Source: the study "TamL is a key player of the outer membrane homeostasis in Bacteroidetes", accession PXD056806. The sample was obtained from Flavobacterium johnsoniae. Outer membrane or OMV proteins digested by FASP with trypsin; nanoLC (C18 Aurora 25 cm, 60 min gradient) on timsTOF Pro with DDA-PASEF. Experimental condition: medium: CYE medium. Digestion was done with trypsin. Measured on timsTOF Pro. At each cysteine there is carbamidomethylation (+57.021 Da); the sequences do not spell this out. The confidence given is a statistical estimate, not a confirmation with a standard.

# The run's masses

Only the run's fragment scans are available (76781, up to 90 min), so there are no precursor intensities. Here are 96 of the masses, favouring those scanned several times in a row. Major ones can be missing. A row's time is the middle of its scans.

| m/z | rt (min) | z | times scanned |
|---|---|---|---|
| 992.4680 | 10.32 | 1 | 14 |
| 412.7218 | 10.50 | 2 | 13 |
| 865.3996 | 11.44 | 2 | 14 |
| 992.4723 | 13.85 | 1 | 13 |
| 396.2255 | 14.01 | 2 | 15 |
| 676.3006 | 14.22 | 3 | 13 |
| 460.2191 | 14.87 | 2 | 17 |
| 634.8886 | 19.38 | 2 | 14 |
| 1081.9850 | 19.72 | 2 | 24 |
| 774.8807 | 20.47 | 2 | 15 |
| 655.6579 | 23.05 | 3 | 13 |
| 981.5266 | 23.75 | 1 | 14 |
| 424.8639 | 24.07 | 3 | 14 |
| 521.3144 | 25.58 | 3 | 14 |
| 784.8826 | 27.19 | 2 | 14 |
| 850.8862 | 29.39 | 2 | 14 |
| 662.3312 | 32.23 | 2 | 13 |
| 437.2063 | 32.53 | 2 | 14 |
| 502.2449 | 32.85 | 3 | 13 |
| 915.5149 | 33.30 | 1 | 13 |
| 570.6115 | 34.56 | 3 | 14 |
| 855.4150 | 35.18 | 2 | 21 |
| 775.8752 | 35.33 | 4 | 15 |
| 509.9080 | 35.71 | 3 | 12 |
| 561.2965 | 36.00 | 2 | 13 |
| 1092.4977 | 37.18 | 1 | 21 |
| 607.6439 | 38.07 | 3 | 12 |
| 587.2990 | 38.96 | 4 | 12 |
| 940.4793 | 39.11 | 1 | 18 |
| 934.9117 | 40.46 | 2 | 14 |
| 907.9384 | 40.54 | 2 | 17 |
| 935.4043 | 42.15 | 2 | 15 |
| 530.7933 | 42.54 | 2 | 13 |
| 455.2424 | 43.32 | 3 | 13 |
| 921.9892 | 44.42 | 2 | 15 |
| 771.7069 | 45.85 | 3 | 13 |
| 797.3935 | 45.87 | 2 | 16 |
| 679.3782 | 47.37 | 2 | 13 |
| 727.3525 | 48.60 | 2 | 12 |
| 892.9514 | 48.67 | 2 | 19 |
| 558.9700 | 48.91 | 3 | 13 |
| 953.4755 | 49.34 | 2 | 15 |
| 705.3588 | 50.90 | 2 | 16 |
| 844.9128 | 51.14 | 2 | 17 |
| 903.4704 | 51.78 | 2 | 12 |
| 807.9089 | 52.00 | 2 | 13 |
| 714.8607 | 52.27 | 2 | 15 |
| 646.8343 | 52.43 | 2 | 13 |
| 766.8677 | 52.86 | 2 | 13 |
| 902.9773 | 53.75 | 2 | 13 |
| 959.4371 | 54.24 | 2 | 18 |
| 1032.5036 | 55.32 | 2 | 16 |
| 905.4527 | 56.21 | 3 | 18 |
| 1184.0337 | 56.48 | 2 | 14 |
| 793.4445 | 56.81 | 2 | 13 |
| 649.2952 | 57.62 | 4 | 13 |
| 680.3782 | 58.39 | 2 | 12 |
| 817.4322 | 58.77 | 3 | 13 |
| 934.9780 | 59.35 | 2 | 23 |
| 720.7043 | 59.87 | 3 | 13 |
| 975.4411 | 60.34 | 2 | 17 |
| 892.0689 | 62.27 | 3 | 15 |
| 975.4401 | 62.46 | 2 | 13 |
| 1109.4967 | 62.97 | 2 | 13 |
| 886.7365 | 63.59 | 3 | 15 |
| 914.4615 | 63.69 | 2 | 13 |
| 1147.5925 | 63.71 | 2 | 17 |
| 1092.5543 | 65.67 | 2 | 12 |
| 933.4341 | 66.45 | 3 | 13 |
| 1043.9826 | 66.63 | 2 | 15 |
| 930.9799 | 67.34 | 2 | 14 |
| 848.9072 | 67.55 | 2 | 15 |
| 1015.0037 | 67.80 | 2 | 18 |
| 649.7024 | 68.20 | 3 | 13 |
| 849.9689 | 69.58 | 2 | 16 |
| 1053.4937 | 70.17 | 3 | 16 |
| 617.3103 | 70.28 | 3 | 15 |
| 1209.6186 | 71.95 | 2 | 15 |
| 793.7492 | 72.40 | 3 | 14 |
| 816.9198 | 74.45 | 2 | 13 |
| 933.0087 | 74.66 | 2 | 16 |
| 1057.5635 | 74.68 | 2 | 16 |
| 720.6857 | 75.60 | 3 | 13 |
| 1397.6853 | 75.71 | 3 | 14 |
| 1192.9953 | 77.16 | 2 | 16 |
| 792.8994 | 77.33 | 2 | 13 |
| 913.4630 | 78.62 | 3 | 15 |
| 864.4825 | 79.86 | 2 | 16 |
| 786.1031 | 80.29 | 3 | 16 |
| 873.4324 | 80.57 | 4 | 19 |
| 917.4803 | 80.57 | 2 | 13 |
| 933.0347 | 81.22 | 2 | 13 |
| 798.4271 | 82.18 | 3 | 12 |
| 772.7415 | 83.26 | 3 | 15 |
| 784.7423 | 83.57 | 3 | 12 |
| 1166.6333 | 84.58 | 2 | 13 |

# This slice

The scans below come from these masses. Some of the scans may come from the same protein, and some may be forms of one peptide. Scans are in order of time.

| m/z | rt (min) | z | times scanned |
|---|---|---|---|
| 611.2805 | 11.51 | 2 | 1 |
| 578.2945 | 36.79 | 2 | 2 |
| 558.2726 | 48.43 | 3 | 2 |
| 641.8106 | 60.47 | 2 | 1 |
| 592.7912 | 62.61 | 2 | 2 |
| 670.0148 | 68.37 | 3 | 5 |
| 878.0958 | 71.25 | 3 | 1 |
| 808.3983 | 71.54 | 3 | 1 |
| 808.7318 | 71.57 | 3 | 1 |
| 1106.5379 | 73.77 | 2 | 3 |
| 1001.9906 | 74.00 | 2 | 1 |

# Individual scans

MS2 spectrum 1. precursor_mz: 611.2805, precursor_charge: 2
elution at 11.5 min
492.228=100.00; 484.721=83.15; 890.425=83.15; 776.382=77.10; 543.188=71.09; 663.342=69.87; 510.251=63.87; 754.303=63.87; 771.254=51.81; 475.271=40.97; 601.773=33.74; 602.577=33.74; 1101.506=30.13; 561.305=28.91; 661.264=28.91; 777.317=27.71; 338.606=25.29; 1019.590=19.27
Assignment: MAENNTSGEIR [90%]
From: TPM domain-containing protein (Fjoh_1890, A5FIP5)
Fragment matches: 561.31 (y5), 776.38 (y7), 890.43 (y8), 510.25 (y9^2), 661.26 (b6), 543.19 (b5-17)

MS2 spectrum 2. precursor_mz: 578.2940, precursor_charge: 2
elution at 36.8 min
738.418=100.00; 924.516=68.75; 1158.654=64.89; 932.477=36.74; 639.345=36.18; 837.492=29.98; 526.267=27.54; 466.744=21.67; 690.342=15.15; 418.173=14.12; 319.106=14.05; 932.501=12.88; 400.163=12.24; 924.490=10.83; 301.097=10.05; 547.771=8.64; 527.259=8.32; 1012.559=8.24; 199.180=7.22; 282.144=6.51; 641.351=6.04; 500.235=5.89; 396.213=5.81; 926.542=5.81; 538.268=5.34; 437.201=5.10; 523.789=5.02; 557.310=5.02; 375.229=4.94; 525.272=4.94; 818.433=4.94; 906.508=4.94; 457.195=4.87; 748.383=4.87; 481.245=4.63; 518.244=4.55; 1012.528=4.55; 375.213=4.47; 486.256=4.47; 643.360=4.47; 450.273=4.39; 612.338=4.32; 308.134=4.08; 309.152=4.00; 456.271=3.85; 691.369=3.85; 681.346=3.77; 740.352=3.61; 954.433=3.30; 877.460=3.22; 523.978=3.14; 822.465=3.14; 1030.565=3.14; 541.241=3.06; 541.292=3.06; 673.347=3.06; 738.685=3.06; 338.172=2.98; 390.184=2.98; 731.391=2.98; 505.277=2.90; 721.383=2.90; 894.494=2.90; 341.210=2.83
Assignment: ACSVVLSTYR [99%]
From: Putative tail fiber protein gp53-like C-terminal domain-containing protein (Fjoh_2057, A5FI81)
Fragment matches: 526.27 (y4), 639.35 (y5), 738.42 (y6), 837.49 (y7), 924.52 (y8), 319.11 (b3), 418.17 (b4), 721.38 (y6-17), 906.51 (y8-18), 301.10 (b3-18), 400.16 (b4-18), 390.18 (a4)

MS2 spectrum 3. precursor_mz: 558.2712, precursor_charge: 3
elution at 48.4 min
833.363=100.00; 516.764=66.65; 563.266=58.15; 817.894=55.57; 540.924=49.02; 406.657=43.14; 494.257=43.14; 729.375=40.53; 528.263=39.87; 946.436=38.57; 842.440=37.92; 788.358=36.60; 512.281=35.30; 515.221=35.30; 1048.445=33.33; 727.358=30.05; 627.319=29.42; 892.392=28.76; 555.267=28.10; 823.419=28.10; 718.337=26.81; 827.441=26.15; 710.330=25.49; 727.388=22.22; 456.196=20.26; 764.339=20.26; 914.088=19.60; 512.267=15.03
Assignment: GFNHVYDLTNTTYK [90%]
From: Putative tail fiber protein gp53-like C-terminal domain-containing protein (Fjoh_2057, A5FI81)
Fragment matches: 512.27 (y4), 727.36 (y6), 456.20 (b4), 555.27 (b5), 718.34 (b6), 833.36 (b7), 946.44 (b8), 494.26 (y4-18), 710.33 (y6-17), 823.42 (y7-17), 515.22 (int(HVYD))

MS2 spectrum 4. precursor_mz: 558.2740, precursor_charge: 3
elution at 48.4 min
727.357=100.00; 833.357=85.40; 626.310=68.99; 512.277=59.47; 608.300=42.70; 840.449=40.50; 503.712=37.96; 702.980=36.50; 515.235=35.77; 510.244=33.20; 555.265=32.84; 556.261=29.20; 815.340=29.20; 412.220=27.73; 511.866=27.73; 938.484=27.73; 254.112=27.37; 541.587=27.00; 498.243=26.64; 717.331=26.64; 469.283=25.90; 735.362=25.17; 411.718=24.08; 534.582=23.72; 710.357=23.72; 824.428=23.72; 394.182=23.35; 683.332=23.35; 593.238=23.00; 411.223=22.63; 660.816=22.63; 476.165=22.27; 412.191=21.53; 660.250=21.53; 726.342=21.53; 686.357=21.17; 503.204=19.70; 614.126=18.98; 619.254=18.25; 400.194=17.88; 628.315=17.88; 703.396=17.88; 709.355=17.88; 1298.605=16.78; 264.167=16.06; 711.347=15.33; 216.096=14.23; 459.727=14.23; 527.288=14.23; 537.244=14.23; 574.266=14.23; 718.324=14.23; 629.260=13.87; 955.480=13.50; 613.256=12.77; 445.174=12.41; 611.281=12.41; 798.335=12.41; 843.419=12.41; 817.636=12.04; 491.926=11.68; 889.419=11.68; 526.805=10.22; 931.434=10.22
The same precursor as scan 3 and at about the same time. Shared peaks include scan 3's b5, b6, b7, y4 and y6.
Assignment: GFNHVYDLTNTTYK [99%]
From: Putative tail fiber protein gp53-like C-terminal domain-containing protein (Fjoh_2057, A5FI81)
Fragment matches: 411.22 (y3), 512.28 (y4), 626.31 (y5), 727.36 (y6), 840.45 (y7), 955.48 (y8), 555.27 (b5), 718.32 (b6), 833.36 (b7), 608.30 (y5-18), 709.36 (y6-18), 411.72 (y7-18^2), 412.22 (y7-17^2), 726.34 (y12-17^2), 815.34 (b7-18), 515.24 (b9-18^2), 400.19 (int(HVY)), 498.24 (int(FNHV))

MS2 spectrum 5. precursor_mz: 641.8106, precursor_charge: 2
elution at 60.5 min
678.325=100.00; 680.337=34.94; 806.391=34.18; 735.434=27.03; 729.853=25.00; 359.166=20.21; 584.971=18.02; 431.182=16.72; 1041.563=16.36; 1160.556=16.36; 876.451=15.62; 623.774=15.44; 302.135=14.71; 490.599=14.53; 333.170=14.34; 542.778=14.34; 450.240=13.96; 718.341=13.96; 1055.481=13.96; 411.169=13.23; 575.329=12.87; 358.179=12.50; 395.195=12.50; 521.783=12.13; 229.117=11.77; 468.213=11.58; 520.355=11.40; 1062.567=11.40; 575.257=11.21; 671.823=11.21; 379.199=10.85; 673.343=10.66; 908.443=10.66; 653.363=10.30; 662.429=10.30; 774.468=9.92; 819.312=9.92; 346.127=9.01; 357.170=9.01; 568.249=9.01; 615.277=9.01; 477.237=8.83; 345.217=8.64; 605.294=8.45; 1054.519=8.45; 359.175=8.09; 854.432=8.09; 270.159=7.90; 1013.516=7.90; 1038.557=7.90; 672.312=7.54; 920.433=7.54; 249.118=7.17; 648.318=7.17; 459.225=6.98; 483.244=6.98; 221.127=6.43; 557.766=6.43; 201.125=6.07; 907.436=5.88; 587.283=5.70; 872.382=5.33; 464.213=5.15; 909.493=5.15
Assignment: IDFTQPMAMTK [99%]
From: DUF306 domain-containing protein (Fjoh_4760, A5FAL0)
Fragment matches: 379.20 (y3), 450.24 (y4), 678.33 (y6), 806.39 (y7), 907.44 (y8), 1054.52 (y9), 229.12 (b2), 477.24 (b4), 605.29 (b5), 358.18 (b3-18), 459.23 (b4-18), 587.28 (b5-18), 201.13 (a2), 431.18 (int(PMAM))

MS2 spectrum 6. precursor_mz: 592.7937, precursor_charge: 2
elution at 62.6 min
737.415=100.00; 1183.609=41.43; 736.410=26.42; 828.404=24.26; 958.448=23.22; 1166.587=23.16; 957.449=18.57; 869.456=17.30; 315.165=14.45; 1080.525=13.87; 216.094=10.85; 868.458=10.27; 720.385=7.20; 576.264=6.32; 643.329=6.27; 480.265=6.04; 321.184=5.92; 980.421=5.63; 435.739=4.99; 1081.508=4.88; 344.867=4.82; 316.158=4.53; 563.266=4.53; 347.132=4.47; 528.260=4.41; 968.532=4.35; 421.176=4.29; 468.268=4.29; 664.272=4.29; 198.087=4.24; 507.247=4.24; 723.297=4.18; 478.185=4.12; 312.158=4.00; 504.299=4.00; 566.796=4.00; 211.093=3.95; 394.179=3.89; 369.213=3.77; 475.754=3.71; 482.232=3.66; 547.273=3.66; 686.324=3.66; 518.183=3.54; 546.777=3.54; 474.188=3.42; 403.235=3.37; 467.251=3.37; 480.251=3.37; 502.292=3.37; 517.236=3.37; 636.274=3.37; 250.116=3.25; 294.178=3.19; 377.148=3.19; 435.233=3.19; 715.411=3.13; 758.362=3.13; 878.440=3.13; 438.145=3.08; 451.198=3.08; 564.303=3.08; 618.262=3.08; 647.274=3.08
Assignment: NIEANYWFK [90%]
From: Putative tail fiber protein gp53-like C-terminal domain-containing protein (Fjoh_2057, A5FI81)
Fragment matches: 294.18 (y2), 480.27 (y3), 643.33 (y4), 828.40 (y6), 957.45 (y7)

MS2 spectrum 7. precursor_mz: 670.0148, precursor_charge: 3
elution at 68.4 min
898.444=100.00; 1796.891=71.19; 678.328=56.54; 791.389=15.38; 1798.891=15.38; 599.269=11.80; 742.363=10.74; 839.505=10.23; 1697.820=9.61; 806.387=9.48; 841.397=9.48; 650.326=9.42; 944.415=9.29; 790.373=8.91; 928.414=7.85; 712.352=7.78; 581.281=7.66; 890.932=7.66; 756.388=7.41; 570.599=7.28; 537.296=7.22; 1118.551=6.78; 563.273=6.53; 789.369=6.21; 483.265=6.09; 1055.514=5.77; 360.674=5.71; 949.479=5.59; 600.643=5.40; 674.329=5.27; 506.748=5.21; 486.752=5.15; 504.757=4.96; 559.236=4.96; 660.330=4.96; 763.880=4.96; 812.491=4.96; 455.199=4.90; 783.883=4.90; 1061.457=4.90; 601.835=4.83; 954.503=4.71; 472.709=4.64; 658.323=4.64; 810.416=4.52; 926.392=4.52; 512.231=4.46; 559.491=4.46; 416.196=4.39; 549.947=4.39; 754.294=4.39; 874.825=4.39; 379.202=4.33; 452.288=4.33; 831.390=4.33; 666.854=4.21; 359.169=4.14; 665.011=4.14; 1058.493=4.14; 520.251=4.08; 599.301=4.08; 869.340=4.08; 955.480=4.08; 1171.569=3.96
Compared with scan 5, this peptide measures about 725.42 Da heavier. Recurring here: scan 5's y3, y6 and y7.
Assignment: LVVDGNKIDFTQPMAMTK [90%]
From: DUF306 domain-containing protein (Fjoh_4760, A5FAL0)
Fragment matches: 379.20 (y3), 581.28 (y5), 678.33 (y6), 806.39 (y7), 791.39 (y14^2), 898.44 (y16^2), 599.30 (y16^3), 839.51 (b8), 601.84 (b11^2), 563.27 (y5-18), 660.33 (y6-18), 789.37 (y7-17)
Probable second peptide in the scan: LHEFNSESILEISYSDK (3+, m/z 670.99): 599.27 (y5), 712.35 (y6), 841.40 (y7), 944.42 (b8)

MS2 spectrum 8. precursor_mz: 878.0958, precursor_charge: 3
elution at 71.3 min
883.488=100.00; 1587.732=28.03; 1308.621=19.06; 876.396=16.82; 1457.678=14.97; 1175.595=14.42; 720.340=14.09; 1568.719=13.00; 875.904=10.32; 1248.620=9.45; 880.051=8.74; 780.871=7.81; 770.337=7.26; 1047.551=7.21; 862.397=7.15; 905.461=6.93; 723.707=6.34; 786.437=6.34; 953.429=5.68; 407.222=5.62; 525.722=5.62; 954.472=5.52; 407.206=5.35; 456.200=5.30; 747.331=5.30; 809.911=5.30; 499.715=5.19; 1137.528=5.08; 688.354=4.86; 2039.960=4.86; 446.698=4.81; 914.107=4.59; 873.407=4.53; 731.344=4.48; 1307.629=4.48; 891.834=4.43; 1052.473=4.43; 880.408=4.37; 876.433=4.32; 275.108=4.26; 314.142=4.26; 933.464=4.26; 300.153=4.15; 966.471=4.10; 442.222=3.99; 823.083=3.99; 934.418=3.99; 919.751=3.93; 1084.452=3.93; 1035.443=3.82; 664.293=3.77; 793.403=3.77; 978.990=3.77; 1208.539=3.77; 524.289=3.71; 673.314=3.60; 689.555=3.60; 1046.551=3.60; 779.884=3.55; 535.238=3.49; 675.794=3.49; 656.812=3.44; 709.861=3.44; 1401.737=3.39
Assignment: EYKDSFTGSSIELEYPPIENSVK [60%]
From: Putative tail fiber protein gp53-like C-terminal domain-containing protein (Fjoh_2057, A5FI81), if the peptide is right
Fragment matches: 786.44 (y7), 883.49 (y8), 1046.55 (y9), 1175.60 (y10), 770.34 (b6), 1457.68 (b13), 1084.45 (b10-18), 664.29 (b12-17^2), 720.34 (b13-18^2), 1568.72 (b14-18), 2039.96 (b18-17), 535.24 (int(ELEY))

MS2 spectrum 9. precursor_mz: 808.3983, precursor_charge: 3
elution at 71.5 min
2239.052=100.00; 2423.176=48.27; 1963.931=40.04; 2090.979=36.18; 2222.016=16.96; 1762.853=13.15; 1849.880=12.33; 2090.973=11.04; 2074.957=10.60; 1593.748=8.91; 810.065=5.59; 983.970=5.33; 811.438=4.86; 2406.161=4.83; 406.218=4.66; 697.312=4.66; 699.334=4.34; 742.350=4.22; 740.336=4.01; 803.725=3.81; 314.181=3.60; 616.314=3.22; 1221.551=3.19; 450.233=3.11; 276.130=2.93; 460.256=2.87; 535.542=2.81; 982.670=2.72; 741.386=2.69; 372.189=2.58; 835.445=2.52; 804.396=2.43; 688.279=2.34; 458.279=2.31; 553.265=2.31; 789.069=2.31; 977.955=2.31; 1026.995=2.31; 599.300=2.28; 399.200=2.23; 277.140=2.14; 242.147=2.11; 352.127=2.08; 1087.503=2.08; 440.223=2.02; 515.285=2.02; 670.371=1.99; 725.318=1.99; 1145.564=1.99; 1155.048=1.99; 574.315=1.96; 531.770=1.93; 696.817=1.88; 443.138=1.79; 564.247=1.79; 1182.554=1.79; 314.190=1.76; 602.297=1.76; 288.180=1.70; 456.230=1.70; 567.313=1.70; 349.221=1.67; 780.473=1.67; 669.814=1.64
Assignment: AIFQNSGILSGNCYSPFKEYK [90%]
From: Putative tail fiber protein gp53-like C-terminal domain-containing protein (Fjoh_2057, A5FI81)
Fragment matches: 567.31 (y4), 811.44 (y6), 406.22 (y6^2), 1221.55 (y9), 696.82 (y11^2), 740.34 (y12^2), 1762.85 (y15), 1849.88 (y16), 1963.93 (y17), 2239.05 (y19), 460.26 (b4), 2074.96 (y18-17), 2222.02 (y19-17), 314.19 (b3-18), 983.97 (b18-18^2), 2423.18 (p), 372.19 (int(NSGI))

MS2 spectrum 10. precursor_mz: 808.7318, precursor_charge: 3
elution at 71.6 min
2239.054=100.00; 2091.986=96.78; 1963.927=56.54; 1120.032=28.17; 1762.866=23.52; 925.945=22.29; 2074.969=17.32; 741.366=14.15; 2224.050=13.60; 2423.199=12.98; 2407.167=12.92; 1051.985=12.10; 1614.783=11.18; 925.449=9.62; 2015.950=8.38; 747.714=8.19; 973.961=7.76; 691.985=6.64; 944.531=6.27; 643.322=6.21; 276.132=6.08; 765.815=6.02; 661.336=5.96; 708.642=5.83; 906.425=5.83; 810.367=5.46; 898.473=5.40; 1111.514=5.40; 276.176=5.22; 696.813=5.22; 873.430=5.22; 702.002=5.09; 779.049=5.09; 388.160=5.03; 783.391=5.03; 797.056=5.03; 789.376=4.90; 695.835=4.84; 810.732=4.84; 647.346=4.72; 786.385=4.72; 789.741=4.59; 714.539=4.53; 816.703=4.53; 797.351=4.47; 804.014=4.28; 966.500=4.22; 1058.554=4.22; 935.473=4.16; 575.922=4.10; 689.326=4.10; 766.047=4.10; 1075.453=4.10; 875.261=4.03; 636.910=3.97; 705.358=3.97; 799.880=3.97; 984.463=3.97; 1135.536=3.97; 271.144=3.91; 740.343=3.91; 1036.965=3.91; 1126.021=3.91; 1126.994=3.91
Assignment: AIFQNSGILSGNCYSPFKEYK as its M+1 isotope [90%]
From: Putative tail fiber protein gp53-like C-terminal domain-containing protein (Fjoh_2057, A5FI81)
Fragment matches: 898.47 (y7), 696.81 (y11^2), 740.34 (y12^2), 1762.87 (y15), 925.45 (y16^2), 1963.93 (y17), 2091.99 (y18), 2239.05 (y19), 1120.03 (y19^2), 661.34 (b6), 944.53 (b9), 873.43 (y15-17^2), 973.96 (y17-17^2), 2074.97 (y18-17), 1111.51 (y19-17^2), 643.32 (b6-18), 984.46 (b18-17^2), 2423.20 (p), 925.95 (y16^2 M+1)

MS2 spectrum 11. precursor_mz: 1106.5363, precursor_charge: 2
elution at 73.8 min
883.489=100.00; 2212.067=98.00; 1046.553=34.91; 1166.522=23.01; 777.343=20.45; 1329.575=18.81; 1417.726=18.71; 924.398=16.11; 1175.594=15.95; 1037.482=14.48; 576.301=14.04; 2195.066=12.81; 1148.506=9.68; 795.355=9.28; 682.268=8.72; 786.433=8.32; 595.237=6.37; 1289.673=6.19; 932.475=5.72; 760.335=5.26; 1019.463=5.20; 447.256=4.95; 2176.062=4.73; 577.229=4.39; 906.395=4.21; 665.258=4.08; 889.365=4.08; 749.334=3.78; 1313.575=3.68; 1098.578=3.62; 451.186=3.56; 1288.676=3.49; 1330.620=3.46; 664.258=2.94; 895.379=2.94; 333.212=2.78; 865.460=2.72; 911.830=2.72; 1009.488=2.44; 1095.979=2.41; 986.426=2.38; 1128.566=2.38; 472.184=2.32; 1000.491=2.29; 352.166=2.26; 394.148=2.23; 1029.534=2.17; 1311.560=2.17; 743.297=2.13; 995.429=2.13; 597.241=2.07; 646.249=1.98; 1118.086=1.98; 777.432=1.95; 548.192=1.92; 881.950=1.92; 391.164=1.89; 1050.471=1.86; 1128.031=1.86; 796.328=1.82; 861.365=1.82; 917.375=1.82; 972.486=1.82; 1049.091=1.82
Assignment: DSFTGSSIELEYPPIENSVK [99%]
From: Putative tail fiber protein gp53-like C-terminal domain-containing protein (Fjoh_2057, A5FI81)
Fragment matches: 333.21 (y3), 447.26 (y4), 576.30 (y5), 786.43 (y7), 883.49 (y8), 1046.55 (y9), 1175.59 (y10), 1288.68 (y11), 1417.73 (y12), 451.19 (b4), 595.24 (b6), 682.27 (b7), 795.36 (b8), 924.40 (b9), 1037.48 (b10), 1166.52 (b11), 1329.58 (b12), 1029.53 (y9-17), 577.23 (b6-18), 664.26 (b7-18), 777.34 (b8-18), 906.40 (b9-18), 1019.46 (b10-18), 1148.51 (b11-18), 1311.56 (b12-18), 1009.49 (a10), 2212.07 (p)

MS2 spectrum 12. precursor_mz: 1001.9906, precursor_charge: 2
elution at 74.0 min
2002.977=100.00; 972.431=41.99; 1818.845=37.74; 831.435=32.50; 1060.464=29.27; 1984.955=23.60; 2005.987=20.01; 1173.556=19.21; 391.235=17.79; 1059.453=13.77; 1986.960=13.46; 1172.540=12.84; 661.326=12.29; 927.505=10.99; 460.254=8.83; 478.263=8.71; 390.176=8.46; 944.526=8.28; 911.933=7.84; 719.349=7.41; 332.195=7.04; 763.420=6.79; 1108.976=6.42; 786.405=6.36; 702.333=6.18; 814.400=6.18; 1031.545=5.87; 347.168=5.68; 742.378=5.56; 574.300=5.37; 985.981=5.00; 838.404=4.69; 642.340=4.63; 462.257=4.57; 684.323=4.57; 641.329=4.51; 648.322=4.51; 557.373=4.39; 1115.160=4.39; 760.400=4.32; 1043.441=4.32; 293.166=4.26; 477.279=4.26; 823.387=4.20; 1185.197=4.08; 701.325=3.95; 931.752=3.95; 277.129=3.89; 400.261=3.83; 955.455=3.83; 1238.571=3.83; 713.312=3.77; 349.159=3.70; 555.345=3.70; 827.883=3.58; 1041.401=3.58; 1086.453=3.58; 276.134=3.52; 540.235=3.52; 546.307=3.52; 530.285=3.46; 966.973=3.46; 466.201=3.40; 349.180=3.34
Against scan 9, this peptide measures about 420.21 Da lighter. The peaks in common include scan 9's b4. Shifted by that mass: scan 9's y6 to 391.24 (y3 here), y19 to 1818.85 (y16 here).
Assignment: AIFQNSGILSGNCYSPFK [99%]
From: Putative tail fiber protein gp53-like C-terminal domain-containing protein (Fjoh_2057, A5FI81)
Fragment matches: 391.24 (y3), 478.26 (y4), 641.33 (y5), 972.43 (y8), 1059.45 (y9), 1172.54 (y10), 1818.85 (y16), 332.20 (b3), 460.25 (b4), 574.30 (b5), 661.33 (b6), 831.44 (b8), 944.53 (b9), 1031.55 (b10), 827.88 (y15-17^2), 701.33 (b7-17), 814.40 (b8-17), 927.51 (b9-17), 546.31 (a5), 2002.98 (p), 390.18 (int(FQN))

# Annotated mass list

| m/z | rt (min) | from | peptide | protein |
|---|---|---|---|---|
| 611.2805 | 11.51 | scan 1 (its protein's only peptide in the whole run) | MAENNTSGEIR | TPM domain-containing protein (A5FIP5) (rests on one peptide) |
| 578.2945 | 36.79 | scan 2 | ACSVVLSTYR | Putative tail fiber protein gp53-like C-terminal domain-containing protein (A5FI81) |
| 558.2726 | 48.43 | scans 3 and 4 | GFNHVYDLTNTTYK | Putative tail fiber protein gp53-like C-terminal domain-containing protein (A5FI81) |
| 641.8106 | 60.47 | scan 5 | IDFTQPMAMTK | DUF306 domain-containing protein (A5FAL0) |
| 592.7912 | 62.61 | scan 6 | NIEANYWFK | Putative tail fiber protein gp53-like C-terminal domain-containing protein (A5FI81) |
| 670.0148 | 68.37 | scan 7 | LVVDGNKIDFTQPMAMTK | DUF306 domain-containing protein (A5FAL0) |
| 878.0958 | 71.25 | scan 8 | EYKDSFTGSSIELEYPPIENSVK (uncertain) | Putative tail fiber protein gp53-like C-terminal domain-containing protein (A5FI81), if the peptide is right |
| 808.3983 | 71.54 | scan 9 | AIFQNSGILSGNCYSPFKEYK | Putative tail fiber protein gp53-like C-terminal domain-containing protein (A5FI81) |
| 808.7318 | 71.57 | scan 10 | AIFQNSGILSGNCYSPFKEYK as its M+1 isotope | Putative tail fiber protein gp53-like C-terminal domain-containing protein (A5FI81) |
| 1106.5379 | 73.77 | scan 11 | DSFTGSSIELEYPPIENSVK | Putative tail fiber protein gp53-like C-terminal domain-containing protein (A5FI81) |
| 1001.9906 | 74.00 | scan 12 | AIFQNSGILSGNCYSPFK | Putative tail fiber protein gp53-like C-terminal domain-containing protein (A5FI81) |

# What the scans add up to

- Scans 2, 3, 4, 6, 9, 10, 11 and 12: 6 peptides of Putative tail fiber protein gp53-like C-terminal domain-containing protein (Fjoh_2057, A5FI81). These scans cover residues 60-100, 133-141, 337-346 and 353-366 of its 381 residues. Scan 8 may belong here too.
- Scans 5 and 7: 2 peptides of DUF306 domain-containing protein (Fjoh_4760, A5FAL0). These scans cover residues 81-98 of its 145 residues.